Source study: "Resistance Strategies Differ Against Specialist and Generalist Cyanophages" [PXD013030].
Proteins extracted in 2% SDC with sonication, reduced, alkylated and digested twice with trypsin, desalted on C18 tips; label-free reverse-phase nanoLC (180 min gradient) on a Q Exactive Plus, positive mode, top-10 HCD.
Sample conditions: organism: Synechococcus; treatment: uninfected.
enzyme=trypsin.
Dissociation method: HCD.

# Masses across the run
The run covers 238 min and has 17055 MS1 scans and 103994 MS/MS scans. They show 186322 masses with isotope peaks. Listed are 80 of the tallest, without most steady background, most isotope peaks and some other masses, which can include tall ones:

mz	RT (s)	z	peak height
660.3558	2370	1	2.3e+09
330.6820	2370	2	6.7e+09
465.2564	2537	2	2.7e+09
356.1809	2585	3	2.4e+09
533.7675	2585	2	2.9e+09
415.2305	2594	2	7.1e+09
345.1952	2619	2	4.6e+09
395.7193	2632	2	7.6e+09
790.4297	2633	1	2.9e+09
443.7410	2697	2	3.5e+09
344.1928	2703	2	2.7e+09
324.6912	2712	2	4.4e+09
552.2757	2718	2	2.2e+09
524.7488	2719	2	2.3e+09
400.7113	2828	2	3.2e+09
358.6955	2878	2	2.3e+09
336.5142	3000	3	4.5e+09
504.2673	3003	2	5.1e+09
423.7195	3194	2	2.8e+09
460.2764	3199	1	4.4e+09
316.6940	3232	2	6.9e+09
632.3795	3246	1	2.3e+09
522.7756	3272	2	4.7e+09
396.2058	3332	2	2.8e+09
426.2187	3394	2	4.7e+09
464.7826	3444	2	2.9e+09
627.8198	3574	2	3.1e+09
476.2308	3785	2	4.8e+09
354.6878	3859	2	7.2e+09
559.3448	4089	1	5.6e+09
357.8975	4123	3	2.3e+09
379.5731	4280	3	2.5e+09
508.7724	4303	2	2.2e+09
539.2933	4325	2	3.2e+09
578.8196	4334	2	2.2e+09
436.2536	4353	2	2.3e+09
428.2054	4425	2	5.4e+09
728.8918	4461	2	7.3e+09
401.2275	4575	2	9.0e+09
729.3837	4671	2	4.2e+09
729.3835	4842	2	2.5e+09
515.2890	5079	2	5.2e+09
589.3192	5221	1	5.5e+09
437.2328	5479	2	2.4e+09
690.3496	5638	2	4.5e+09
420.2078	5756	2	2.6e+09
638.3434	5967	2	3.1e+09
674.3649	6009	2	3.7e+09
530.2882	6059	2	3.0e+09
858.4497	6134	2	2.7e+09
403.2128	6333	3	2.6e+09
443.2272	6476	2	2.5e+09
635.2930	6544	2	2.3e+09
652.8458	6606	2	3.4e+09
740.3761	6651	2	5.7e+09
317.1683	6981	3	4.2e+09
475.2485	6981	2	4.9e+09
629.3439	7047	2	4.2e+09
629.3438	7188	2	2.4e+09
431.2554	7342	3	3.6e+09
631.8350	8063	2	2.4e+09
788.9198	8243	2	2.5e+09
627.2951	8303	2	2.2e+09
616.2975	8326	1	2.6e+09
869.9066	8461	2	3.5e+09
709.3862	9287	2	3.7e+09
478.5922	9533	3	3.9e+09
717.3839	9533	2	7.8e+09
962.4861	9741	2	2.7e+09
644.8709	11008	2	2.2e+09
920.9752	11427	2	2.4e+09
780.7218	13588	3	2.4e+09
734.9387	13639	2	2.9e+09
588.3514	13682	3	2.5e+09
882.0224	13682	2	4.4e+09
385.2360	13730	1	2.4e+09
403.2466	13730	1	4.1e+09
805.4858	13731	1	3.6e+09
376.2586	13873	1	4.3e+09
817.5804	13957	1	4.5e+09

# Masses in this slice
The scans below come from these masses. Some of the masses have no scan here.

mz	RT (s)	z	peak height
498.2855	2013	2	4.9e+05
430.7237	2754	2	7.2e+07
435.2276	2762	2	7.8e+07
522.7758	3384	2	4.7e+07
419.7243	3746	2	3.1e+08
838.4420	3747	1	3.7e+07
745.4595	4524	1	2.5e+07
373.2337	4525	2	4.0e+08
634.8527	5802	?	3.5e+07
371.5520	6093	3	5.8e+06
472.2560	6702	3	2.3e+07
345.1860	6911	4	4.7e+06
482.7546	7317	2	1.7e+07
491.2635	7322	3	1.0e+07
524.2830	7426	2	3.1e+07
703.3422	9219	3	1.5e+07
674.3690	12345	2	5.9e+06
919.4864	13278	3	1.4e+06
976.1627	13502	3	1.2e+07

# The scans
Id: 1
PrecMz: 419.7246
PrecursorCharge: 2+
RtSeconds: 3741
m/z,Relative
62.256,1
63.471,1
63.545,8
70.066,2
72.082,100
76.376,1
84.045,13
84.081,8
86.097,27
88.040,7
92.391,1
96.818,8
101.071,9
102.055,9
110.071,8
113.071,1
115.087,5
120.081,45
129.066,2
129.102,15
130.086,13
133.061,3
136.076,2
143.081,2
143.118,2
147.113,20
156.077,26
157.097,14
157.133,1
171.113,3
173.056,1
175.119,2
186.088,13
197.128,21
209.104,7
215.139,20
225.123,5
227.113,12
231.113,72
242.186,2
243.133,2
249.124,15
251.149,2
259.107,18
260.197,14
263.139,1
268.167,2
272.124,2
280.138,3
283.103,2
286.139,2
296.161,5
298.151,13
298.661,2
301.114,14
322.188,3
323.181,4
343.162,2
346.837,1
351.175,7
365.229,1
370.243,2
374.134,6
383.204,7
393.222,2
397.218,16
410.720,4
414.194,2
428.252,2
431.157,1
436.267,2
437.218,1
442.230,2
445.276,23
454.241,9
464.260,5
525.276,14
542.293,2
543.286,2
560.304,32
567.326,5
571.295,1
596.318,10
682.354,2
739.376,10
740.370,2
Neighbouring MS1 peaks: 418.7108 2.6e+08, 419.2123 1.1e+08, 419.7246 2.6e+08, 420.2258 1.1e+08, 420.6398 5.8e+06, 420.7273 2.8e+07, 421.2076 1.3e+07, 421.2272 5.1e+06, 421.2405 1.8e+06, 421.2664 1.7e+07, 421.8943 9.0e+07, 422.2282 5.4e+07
Candidates:
1. ELAAAHLN - 0.65
Annotated peaks:
imm L/I: 86.097
a2: 215.139
y5: 525.276
imm E-H2O: 84.045
y6: 596.318
y4: 454.241
a1: 102.055
imm H: 110.071
y3: 383.204
b3-H2O: 296.161
b2-H2O: 225.123
precursor-H2O(2+): 410.720
y1: 133.061
b2: 243.133
y6(2+): 298.661
y5(2+): 263.139
y4-NH3: 437.218

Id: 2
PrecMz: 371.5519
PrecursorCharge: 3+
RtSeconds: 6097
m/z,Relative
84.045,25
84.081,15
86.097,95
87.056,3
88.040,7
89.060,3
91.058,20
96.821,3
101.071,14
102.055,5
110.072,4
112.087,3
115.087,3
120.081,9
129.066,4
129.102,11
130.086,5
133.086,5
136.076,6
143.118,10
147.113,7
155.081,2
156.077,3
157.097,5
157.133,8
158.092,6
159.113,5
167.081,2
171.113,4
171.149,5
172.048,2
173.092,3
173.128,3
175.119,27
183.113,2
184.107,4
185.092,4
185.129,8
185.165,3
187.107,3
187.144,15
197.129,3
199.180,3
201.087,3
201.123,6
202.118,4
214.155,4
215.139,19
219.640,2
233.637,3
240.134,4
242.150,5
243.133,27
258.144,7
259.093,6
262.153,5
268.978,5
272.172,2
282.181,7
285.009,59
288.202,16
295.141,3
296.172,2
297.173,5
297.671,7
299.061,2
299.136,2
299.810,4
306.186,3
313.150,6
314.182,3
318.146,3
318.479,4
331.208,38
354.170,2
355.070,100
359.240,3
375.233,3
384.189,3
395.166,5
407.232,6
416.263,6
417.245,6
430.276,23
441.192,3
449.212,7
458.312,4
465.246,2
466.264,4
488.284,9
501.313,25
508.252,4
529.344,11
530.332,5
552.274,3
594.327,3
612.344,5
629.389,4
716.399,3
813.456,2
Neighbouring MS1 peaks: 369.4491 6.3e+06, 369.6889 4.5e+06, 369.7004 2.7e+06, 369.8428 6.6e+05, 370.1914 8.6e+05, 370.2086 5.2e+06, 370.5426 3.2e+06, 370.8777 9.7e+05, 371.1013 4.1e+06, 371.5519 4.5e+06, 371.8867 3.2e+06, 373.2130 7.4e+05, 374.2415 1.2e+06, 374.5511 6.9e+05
Candidates:
1. ISVPSQAVGVR - 0.99
Annotated peaks:
imm L/I: 86.097
y3: 331.208
y1: 175.119
imm Q-NH3: 84.045
y5: 501.313
y4: 430.276
imm Q: 101.071
b3-H2O: 282.181
y8(2+): 407.232
b2: 201.123
int. PSQ: 313.150
y1-NH3: 158.092
b5-H2O: 466.264
int. PSQ-H2O: 295.141
y3-NH3: 314.182
b6-H2O: 594.327
a2: 173.128
y7: 716.399
imm R-NH3: 112.087
int. PSQA: 384.189
y8: 813.456
b2-H2O: 183.113

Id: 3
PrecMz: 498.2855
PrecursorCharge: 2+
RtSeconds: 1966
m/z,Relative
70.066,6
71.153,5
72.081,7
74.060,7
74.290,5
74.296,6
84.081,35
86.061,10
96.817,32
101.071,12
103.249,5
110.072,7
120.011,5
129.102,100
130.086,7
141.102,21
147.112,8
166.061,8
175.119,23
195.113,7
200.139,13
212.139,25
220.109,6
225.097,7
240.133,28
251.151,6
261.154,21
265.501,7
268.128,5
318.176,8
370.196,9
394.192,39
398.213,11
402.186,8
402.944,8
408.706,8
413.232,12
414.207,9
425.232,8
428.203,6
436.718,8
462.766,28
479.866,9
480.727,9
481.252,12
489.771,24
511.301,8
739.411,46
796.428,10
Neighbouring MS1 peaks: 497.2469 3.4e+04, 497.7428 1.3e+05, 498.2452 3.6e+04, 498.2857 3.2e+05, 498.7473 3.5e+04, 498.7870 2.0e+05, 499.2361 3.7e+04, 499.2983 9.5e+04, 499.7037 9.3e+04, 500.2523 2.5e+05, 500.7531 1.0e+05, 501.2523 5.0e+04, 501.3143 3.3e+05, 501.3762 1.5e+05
Candidates:
1. AK[Carbamidomethyl]EVLHNK - 0.55
2. AKE[Carbamidomethyl]VLHNK - 0.15
3. [Carbamidomethyl]-AKEVLHNK - 0.05
The doubt is over which residue is modified.
Annotated peaks, assuming the first:
y1-H2O: 129.102
y6: 739.411
imm K-NH3: 84.081
b2-NH3: 240.133
y7(2+): 462.766
precursor-NH3(2+): 489.771
y2: 261.154
y3: 398.213
b7(2+): 425.232
y4: 511.301
y1: 147.112
imm H: 110.072
imm V: 72.081
y1-NH3: 130.086

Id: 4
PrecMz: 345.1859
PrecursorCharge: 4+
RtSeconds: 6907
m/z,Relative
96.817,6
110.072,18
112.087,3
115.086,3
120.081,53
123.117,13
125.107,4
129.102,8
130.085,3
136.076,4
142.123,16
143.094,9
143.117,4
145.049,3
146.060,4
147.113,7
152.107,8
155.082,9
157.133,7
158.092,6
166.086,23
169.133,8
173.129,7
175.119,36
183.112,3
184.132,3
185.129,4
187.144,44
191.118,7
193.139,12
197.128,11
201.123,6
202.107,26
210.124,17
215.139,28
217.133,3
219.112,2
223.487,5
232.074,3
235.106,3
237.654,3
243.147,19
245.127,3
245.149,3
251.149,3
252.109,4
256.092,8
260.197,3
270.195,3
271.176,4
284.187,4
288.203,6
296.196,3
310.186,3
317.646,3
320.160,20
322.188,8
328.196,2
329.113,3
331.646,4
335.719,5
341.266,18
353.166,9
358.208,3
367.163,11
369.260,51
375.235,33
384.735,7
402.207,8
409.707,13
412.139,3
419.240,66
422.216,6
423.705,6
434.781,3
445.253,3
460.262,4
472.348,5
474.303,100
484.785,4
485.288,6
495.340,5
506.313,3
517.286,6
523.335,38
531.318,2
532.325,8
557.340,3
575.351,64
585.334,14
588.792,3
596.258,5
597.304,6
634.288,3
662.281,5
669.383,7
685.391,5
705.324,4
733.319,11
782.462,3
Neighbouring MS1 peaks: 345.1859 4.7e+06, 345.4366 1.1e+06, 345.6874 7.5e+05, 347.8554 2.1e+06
Candidates:
1. LAC[Carbamidomethyl]NHLHIPFR - 0.99
Annotated peaks:
y3: 419.240
imm F: 120.081
y1: 175.119
imm H: 110.072
y3(2+): 210.124
y2: 322.188
y4: 532.325
a2: 157.133
y5: 669.383
y9(2+): 597.304
y1-NH3: 158.092
y8(2+): 517.286
b7(2+): 423.705
y10(3+): 422.216
b5: 596.258
b2: 185.129
y7(2+): 460.262
y6: 782.462
y9-NH3(2+): 588.792
imm R-NH3: 112.087
int. C[Carbamidomethyl]NH: 412.139

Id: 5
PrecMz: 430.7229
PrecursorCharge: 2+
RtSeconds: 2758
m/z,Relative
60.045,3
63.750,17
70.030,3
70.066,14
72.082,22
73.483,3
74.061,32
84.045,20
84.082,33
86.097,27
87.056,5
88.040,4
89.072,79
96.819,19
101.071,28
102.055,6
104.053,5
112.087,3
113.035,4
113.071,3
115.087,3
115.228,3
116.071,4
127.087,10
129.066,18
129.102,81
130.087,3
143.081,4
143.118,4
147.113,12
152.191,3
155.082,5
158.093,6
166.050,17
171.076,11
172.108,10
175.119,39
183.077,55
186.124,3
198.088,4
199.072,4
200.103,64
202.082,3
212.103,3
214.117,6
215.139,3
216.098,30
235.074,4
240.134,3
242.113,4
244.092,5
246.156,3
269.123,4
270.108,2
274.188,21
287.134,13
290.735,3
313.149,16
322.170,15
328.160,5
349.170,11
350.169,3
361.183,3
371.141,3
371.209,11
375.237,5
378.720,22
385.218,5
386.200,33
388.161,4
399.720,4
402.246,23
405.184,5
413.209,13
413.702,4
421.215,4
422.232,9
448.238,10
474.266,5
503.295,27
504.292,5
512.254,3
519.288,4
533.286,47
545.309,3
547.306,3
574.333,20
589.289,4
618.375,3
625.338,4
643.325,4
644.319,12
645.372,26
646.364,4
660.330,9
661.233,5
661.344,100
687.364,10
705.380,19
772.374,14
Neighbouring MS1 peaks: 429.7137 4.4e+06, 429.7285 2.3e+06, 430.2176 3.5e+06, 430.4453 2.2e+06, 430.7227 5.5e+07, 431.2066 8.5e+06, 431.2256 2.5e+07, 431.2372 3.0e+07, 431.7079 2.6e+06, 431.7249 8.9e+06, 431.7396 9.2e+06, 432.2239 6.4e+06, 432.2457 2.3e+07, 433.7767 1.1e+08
Candidates:
1. AQQMQVR - 0.99
Annotated peaks:
y5: 661.344
b2: 200.103
b2-NH3: 183.077
y4: 533.286
y1: 175.119
imm Q: 101.071
y3: 402.246
imm V: 72.082
y2: 274.188
imm Q-NH3: 84.045
y6-NH3: 772.374
y5-NH3: 644.319
a2: 172.108
y1-NH3: 158.093
y3-NH3: 385.218
b3: 328.160
imm M: 104.053
imm R-NH3: 112.087

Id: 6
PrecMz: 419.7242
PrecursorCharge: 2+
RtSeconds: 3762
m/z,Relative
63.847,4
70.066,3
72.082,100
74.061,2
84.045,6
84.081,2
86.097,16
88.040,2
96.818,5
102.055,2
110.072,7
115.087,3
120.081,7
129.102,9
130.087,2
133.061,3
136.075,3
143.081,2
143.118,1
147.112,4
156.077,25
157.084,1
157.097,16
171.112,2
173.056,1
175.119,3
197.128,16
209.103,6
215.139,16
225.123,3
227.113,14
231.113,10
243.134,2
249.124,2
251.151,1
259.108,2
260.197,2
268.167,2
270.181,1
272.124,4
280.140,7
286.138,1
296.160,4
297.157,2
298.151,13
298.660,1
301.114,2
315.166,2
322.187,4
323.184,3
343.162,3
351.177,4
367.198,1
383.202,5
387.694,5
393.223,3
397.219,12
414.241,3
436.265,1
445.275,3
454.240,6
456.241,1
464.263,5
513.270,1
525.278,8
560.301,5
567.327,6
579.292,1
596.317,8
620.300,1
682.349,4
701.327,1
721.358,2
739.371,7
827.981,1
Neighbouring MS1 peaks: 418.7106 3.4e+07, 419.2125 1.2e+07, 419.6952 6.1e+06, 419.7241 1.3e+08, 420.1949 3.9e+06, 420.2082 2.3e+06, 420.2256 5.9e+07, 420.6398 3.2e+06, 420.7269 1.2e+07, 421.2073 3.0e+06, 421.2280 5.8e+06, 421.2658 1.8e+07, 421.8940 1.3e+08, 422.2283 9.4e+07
Candidates:
1. ELAAAHLN - 0.90
Annotated peaks:
a2: 215.139
imm L/I: 86.097
y5: 525.278
y6: 596.317
imm H: 110.072
y4: 454.240
imm E-H2O: 84.045
y3: 383.202
b3-H2O: 296.160
b2-H2O: 225.123
y1: 133.061
a1: 102.055
b6(2+): 297.157
b2: 243.134
b5: 456.241
y6(2+): 298.660
b4-H2O: 367.198
y6-NH3: 579.292

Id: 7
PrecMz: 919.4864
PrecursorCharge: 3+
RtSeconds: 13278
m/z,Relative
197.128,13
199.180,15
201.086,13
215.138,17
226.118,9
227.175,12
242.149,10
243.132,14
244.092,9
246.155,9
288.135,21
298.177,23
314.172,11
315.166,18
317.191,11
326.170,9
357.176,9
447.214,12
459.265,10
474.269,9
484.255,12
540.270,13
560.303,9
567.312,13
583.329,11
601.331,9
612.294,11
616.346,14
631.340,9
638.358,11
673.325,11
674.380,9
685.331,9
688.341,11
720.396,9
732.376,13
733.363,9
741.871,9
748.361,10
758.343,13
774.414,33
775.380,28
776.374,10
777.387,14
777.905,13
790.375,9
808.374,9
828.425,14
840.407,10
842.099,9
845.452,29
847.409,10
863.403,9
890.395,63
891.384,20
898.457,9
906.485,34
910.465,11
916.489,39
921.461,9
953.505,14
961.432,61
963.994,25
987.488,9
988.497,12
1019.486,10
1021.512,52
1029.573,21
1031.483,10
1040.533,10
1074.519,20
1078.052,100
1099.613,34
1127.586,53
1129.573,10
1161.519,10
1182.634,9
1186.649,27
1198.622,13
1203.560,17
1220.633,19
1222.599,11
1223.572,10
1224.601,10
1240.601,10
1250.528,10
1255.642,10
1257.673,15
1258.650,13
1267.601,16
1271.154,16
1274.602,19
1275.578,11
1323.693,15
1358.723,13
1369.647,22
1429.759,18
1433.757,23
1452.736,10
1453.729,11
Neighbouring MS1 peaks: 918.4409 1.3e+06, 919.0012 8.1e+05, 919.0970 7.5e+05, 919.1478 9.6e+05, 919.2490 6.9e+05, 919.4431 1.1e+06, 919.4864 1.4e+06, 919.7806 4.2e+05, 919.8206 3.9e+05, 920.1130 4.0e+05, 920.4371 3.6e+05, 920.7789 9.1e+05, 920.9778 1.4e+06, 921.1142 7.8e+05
Candidates:
1. LTTWVIDDGSLDRTPQLLDQLAER with an M+1 precursor - 0.90
Annotated peaks:
y19(2+): 1078.052
y20(2+): 1127.586
y18(2+): 1021.512
y16(2+): 906.485
y17(2+): 963.994
b3-H2O: 298.177
y21(2+): 1220.633
b2: 215.138
y22(2+): 1271.154
y5: 616.346
int. PQLLD: 567.312
b2-H2O: 197.128
y13(2+): 777.905
b4-H2O: 484.255
b5-H2O: 583.329
int. LAE: 314.172
y6-H2O(2+): 357.176
b5: 601.331
y12(2+): 720.396
y10: 1182.634

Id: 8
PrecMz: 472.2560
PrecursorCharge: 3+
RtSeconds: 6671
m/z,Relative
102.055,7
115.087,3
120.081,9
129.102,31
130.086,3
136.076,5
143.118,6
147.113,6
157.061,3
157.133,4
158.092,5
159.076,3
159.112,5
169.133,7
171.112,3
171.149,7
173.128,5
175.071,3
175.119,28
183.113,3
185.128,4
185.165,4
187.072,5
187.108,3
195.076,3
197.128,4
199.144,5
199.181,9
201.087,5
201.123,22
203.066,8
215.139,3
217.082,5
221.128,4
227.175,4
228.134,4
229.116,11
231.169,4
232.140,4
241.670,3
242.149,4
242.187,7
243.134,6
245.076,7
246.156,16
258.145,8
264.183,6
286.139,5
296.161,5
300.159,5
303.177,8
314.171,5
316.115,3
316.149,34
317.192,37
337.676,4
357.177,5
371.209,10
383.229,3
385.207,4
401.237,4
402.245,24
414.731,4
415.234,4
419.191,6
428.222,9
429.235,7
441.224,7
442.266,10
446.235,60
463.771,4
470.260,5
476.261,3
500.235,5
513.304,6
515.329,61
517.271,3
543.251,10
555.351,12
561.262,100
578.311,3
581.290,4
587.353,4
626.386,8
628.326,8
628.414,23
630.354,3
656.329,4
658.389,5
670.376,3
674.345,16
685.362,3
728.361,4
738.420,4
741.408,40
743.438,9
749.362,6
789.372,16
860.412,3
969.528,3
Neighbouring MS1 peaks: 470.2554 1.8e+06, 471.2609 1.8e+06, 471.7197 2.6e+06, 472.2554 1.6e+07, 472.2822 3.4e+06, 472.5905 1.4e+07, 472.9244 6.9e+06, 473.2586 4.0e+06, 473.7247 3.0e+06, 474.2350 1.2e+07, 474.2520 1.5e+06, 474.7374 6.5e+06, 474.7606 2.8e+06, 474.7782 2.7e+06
Candidates:
1. LKEALADLDEAAR - 0.99
Annotated peaks:
y5: 561.262
y4: 446.235
b7: 741.408
y3: 317.192
y1: 175.119
y6: 674.345
y7: 789.372
y2: 246.156
b5: 555.351
b7(2+): 371.209
b4: 442.266
y5-H2O: 543.251
y4-H2O: 428.222
b6: 626.386
int. KE: 258.145
imm E: 102.055
int. DE: 245.076
b2: 242.187
y1-NH3: 158.092
int. EA: 201.087
int. AD: 187.072
int. EAL: 314.171
int. DE-CO: 217.082
int. EAL-H2O: 296.161
int. AL: 185.128
y6-H2O: 656.329
y6(2+): 337.676
int. EALA: 385.207
int. AL-CO: 157.133
b9-H2O(2+): 476.261
int. DEA: 316.115
int. AD-CO: 159.076
y8: 860.412
b9: 969.528

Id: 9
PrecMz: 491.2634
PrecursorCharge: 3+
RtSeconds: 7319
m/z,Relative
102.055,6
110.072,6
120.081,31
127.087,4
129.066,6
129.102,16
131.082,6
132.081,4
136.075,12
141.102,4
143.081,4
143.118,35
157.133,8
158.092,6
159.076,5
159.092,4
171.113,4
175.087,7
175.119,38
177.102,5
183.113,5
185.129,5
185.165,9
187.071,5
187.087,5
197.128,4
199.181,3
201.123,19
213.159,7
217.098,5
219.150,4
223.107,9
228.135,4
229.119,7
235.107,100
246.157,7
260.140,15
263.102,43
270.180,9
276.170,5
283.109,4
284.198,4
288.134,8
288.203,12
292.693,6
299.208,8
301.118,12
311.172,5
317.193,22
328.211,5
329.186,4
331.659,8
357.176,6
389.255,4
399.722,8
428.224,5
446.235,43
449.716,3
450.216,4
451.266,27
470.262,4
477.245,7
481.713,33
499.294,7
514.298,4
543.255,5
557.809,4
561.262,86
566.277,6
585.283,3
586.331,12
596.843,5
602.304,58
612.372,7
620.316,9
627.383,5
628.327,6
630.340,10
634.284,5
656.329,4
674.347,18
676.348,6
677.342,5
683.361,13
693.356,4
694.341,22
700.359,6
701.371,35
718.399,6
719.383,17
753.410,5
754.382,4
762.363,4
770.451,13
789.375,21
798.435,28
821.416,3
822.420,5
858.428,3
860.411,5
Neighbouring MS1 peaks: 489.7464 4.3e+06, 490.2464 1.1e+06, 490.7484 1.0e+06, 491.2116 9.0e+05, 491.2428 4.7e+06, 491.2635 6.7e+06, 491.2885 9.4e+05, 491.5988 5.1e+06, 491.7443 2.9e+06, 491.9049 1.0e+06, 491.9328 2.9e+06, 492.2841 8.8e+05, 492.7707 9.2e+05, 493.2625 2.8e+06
Compared with scan 8, this peptide measures about 57.02 Da heavier. The peaks in common include scan 8's y1, y2, y3, y4, y5, y6, y7 and y8. Moved by the same mass, divided by the ion's charge: that scan's b2 to 299.208, b5 to 612.372, b7 to 798.435, b7(2+) to 399.722.
Candidates:
1. [Carbamidomethyl]-LKEALADLDEAAR - 0.75
2. LK[Carbamidomethyl]EALADLDEAAR - 0.10
The doubt is over which residue is modified.
Annotated peaks, assuming the first:
y5: 561.262
y4: 446.235
y1: 175.119
a1: 143.118
b7: 798.435
y3: 317.193
y7: 789.375
y6: 674.347
b7(2+): 399.722
b2: 299.208
b5: 612.372
y2: 246.157
y1-NH3: 158.092
imm E: 102.055
y4-H2O: 428.224
y5-H2O: 543.255
y8: 860.411
b2-H2O(2+): 141.102
b1: 171.113

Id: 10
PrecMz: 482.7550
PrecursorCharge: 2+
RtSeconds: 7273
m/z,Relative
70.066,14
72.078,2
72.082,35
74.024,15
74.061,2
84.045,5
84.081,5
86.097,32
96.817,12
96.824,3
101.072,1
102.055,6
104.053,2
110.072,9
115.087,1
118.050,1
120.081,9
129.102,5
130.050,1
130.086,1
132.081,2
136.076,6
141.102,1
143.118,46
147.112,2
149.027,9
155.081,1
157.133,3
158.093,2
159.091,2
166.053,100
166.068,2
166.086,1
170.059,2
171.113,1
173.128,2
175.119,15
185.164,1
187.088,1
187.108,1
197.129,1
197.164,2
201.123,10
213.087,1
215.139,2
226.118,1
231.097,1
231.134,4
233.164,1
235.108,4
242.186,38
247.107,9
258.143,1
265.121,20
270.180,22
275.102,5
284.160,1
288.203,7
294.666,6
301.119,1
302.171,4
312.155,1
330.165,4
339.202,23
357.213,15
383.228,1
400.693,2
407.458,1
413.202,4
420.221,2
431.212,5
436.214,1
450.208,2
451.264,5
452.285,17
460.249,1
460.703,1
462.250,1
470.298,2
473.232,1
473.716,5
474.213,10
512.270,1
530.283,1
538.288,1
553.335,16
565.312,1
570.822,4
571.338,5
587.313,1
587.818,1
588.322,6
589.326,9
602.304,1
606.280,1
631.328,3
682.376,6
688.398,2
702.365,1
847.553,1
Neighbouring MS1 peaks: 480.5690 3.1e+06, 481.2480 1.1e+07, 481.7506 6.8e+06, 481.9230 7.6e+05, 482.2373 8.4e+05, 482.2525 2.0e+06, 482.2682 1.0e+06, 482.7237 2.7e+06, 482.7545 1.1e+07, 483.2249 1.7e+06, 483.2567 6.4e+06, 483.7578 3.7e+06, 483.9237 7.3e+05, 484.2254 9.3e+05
Candidates:
1. [Carbamidomethyl]-IVSITEVM[Oxidation] - 0.90
Annotated peaks:
y1: 166.053
a1: 143.118
a2: 242.186
imm V: 72.082
imm L/I: 86.097
b3-H2O: 339.202
b2: 270.180
y2: 265.121
b4-H2O: 452.285
b5-H2O: 553.335
b3: 357.213
y2-CH4SO: 201.123
imm E: 102.055
b6-H2O: 682.376
imm E-H2O: 84.045
y4-CH4SO: 431.212
y3-CH4SO: 330.165
int. SIT: 302.171
y6-CH4SO: 631.328
int. IT: 215.139
imm T: 74.061
imm M: 104.053
b4: 470.298
int. IT-H2O: 197.129
b1: 171.113
int. TE: 231.097
int. TE-H2O: 213.087
int. VS: 187.108
int. SIT-H2O: 284.160

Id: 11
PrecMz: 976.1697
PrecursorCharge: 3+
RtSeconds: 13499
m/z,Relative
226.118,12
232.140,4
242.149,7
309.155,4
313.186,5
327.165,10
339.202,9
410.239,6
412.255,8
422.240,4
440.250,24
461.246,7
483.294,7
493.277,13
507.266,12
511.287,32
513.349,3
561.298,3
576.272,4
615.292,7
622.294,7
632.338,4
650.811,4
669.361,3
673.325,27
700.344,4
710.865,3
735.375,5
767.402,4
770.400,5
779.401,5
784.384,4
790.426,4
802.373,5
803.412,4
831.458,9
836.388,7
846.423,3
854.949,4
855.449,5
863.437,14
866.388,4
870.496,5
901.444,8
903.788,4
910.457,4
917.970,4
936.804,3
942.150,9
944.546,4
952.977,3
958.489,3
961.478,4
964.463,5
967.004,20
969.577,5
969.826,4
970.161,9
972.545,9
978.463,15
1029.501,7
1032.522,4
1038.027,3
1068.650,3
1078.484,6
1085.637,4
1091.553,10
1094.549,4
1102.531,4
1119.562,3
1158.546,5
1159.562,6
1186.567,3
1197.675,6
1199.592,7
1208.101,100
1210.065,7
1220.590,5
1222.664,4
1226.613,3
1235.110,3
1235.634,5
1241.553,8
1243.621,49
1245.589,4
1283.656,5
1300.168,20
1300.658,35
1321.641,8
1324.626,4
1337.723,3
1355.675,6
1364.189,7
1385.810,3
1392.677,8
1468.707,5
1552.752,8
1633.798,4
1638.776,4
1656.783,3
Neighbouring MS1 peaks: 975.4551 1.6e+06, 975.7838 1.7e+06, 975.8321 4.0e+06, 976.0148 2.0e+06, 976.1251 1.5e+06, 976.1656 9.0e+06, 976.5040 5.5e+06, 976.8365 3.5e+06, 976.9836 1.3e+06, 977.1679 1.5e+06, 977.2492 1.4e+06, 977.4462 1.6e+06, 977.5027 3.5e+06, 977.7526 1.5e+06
Candidates:
1. TPQLAPNEAVRDQIATEIDQIDQFGR with an M+1 precursor - 0.90
Annotated peaks:
y21(2+): 1208.101
y22(2+): 1243.621
b5: 511.287
b4: 440.250
y23(2+): 1300.168
y8: 978.463
y7: 863.437
b5-H2O: 493.277
y4: 507.266
int. PQ: 226.118
y9: 1091.553
b3: 327.165
precursor-NH3(3+): 970.161
y25(3+): 942.150
int. PQL: 339.202
y11: 1321.641
y12: 1392.677
a4: 412.255
y5: 622.294
int. QL: 242.149
a5: 483.294
y24(2+): 1364.189
y21-NH3(2+): 1199.592
y18-NH3(2+): 1029.501
int. PQLA: 410.239
y24-NH3(2+): 1355.675
y20(2+): 1159.562
y6: 735.375
int. QLA: 313.186
y10: 1220.590
y2: 232.140
b3-H2O: 309.155
precursor-H2O(3+): 969.826
b17(2+): 917.970
y14: 1633.798
b14(2+): 767.402
b4-H2O: 422.240
y22-NH3(2+): 1235.110
y16(2+): 952.977
b13(2+): 710.865
y18(2+): 1038.027

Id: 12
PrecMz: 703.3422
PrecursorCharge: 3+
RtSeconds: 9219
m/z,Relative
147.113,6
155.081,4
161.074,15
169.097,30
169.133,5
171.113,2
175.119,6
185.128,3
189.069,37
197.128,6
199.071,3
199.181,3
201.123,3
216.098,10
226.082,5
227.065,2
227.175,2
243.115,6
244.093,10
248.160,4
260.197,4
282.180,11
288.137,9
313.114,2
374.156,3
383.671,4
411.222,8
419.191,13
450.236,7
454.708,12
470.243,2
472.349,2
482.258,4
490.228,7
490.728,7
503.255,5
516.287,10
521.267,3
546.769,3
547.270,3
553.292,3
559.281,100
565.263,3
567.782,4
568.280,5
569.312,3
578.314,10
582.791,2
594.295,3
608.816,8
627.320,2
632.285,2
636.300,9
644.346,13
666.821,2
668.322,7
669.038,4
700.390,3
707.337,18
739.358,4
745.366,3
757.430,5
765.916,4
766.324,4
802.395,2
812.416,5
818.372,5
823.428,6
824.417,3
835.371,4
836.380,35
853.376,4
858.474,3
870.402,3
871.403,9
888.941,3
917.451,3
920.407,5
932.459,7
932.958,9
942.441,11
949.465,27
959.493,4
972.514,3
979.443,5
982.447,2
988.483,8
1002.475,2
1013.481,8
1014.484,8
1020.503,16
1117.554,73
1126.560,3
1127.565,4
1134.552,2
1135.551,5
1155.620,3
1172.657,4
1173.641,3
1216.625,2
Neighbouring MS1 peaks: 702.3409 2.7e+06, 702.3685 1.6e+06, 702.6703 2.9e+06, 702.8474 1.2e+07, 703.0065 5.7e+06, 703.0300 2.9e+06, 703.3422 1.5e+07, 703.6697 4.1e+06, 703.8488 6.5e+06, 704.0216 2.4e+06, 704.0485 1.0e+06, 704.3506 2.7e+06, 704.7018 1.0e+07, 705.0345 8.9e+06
Candidates:
1. NESMDMNINDEKVDVIIK with an M+1 precursor - 0.90
Annotated peaks:
b2: 244.093
a2: 216.098
y10-NH3(2+): 578.314
y16(2+)+i: 932.958
y17-NH3(2+): 988.483
y16(2+): 932.459
y14(2+): 823.428
y1: 147.113
b2-H2O: 226.082
y10: 1172.657
y13(2+): 765.916
y2: 260.197
y15(2+): 888.941
y10-NH3: 1155.620
y12(2+): 700.390
b3-H2O: 313.114
b2-NH3: 227.065
y4: 472.349

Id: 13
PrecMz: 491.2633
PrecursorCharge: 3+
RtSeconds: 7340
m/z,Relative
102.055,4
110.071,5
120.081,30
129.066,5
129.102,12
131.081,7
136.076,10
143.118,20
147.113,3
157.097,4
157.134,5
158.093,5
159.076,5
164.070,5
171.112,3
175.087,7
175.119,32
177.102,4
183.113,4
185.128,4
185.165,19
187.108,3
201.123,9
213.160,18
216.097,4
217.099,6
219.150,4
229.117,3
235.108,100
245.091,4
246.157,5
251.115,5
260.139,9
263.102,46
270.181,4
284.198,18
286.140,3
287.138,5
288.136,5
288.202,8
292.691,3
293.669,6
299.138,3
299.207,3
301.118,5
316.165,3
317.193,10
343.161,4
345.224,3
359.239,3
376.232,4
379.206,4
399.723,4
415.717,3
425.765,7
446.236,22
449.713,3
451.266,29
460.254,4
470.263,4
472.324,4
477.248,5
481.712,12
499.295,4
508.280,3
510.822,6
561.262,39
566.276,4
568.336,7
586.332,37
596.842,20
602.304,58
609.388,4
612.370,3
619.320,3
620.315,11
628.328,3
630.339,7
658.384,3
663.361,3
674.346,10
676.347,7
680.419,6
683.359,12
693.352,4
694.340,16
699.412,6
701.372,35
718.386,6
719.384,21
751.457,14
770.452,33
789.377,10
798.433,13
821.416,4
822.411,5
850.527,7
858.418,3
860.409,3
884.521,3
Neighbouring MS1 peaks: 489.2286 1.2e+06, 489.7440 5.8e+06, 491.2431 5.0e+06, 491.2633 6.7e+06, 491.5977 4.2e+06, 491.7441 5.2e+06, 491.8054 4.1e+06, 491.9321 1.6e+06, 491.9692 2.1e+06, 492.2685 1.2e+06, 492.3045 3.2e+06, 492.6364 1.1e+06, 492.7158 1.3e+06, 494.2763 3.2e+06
Against scan 8, the neutral mass is about 57.02 Da heavier. The peaks in common include scan 8's y1, y2, y3, y4, y5, y6, y7 and y8. Moved by the same mass, divided by the ion's charge: that scan's b2 to 299.207, b5 to 612.370, b7 to 798.433, b7(2+) to 399.723.
Candidates:
1. [Carbamidomethyl]-LKEALADLDEAAR - 0.75
2. LK[Carbamidomethyl]EALADLDEAAR - 0.10
The doubt is over which residue is modified.
Annotated peaks, assuming the first:
y5: 561.262
y1: 175.119
y4: 446.236
a1: 143.118
b7: 798.433
y7: 789.377
y6: 674.346
y3: 317.193
y2: 246.157
y1-NH3: 158.093
b7(2+): 399.723
imm E: 102.055
y8: 860.409
b5: 612.370
b1: 171.112
b2: 299.207

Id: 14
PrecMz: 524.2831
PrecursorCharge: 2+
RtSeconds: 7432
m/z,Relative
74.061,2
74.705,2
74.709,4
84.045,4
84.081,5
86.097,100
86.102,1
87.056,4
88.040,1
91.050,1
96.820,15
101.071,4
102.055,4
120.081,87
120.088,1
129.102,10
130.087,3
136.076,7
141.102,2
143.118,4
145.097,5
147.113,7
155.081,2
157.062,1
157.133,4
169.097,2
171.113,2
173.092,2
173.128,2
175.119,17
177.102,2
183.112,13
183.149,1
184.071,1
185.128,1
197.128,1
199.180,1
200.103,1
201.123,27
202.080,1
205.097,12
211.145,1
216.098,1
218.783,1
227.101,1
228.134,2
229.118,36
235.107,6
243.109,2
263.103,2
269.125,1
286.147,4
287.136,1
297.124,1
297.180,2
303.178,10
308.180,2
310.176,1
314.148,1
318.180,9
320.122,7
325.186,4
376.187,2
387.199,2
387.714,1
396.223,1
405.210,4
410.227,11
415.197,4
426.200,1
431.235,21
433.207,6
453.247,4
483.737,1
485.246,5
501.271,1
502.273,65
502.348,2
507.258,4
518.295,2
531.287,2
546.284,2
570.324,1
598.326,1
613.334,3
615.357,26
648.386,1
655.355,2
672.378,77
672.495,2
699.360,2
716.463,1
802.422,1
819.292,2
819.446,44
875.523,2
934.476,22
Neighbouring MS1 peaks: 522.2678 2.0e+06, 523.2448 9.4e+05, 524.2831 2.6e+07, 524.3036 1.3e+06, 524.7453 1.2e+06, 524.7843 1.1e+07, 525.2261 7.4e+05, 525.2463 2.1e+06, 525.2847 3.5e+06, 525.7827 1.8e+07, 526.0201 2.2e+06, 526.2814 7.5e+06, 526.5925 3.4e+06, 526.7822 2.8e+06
Candidates:
1. LDFGLAQQR - 0.99
Annotated peaks:
imm L/I: 86.097
imm F: 120.081
y6: 672.378
y4: 502.273
y7: 819.446
b2: 229.118
a2: 201.123
y5: 615.357
y8: 934.476
y3: 431.235
y1: 175.119
int. FG: 205.097
y7(2+): 410.227
y2: 303.178
int. FGL: 318.180
int. DFG: 320.122
int. DF-CO: 235.107
b4: 433.207
y4-NH3: 485.246
b4-H2O: 415.197
int. GL-CO: 143.118
imm Q: 101.071
a4: 405.210
imm Q-NH3: 84.045
int. LA-CO: 157.133
y5(2+): 308.180
int. GL: 171.113
y6-NH3: 655.355
int. DF: 263.103
int. FG-CO: 177.102
b3: 376.187
y7-NH3: 802.422
imm D: 88.040
y5-NH3: 598.326
int. LA: 185.128
int. AQ: 200.103

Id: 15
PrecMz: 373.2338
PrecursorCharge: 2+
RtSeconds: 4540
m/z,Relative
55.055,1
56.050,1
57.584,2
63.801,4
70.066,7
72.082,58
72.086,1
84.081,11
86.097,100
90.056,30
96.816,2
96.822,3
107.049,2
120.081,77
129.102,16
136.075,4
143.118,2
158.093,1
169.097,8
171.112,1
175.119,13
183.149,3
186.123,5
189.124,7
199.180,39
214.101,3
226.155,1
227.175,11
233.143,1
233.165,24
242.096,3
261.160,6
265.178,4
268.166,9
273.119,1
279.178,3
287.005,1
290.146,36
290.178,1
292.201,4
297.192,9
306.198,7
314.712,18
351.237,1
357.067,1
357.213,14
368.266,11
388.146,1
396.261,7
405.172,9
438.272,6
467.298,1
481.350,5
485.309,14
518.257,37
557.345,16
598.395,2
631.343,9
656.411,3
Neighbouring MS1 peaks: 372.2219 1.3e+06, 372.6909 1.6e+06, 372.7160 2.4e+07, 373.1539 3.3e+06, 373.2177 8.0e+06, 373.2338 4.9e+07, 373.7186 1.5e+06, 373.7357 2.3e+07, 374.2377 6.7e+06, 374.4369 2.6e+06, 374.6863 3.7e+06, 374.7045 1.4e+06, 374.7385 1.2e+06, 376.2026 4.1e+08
Candidates:
1. FLKPAVA - 0.95
Annotated peaks:
imm L/I: 86.097
imm F: 120.081
imm V: 72.082
y1: 90.056
a2: 233.165
b5: 557.345
y4: 357.213
y5: 485.309
imm K-NH3: 84.081
int. KPA: 297.192
int. PAV: 268.166
int. PA: 169.097
imm P: 70.066
int. KPAV: 396.261
y2: 189.124
b2: 261.160
b6: 656.411
b5(2+): 279.178
y6: 598.395
y2-H2O: 171.112
int. KP: 226.155

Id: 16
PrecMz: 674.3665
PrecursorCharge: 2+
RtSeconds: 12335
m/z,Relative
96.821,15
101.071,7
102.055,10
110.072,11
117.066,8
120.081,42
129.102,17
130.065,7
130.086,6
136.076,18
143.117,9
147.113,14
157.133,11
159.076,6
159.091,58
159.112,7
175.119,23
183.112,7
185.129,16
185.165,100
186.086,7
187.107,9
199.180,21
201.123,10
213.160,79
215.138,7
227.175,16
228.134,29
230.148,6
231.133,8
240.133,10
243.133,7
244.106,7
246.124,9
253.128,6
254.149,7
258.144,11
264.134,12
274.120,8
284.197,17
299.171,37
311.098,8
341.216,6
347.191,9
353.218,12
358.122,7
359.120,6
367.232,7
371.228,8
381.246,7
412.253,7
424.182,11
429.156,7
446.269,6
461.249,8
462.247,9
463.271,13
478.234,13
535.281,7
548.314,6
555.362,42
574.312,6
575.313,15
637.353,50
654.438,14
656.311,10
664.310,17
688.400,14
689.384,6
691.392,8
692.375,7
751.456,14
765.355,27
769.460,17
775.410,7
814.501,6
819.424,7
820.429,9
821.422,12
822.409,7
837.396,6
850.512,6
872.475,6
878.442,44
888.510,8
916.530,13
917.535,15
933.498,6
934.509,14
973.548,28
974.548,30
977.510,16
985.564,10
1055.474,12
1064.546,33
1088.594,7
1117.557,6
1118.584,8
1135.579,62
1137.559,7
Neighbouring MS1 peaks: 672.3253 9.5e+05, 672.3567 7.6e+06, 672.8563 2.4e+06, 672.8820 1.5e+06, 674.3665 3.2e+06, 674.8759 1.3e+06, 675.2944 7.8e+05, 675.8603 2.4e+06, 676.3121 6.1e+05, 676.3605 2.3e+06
Candidates:
1. VLASVLTWMAEK - 0.90
Annotated peaks:
a2: 185.165
b2: 213.160
y10: 1135.579
imm W: 159.091
y7: 878.442
y9: 1064.546
y6: 765.355
y5: 664.310
b3: 284.197
y1-H2O: 129.102
y8: 977.510
y1: 147.113
y4: 478.234
b4-H2O: 353.218
y2-H2O: 258.144
imm E: 102.055
y3: 347.191
b4: 371.228
y1-NH3: 130.086

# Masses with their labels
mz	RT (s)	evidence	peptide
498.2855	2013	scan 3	AK[Carbamidomethyl]EVLHNK (uncertain)
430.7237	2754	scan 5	AQQMQVR
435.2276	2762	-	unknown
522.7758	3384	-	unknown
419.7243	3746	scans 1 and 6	ELAAAHLN
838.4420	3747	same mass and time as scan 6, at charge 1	ELAAAHLN
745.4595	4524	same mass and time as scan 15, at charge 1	FLKPAVA
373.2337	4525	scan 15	FLKPAVA
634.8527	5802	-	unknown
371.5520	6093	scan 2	ISVPSQAVGVR
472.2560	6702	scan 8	LKEALADLDEAAR
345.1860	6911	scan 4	LAC[Carbamidomethyl]NHLHIPFR
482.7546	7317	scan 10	[Carbamidomethyl]-IVSITEVM[Oxidation]
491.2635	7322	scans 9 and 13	[Carbamidomethyl]-LKEALADLDEAAR (site uncertain)
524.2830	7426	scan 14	LDFGLAQQR
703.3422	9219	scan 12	NESMDMNINDEKVDVIIK with an M+1 precursor
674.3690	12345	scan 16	VLASVLTWMAEK
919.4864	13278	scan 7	LTTWVIDDGSLDRTPQLLDQLAER with an M+1 precursor
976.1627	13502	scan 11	TPQLAPNEAVRDQIATEIDQIDQFGR with an M+1 precursor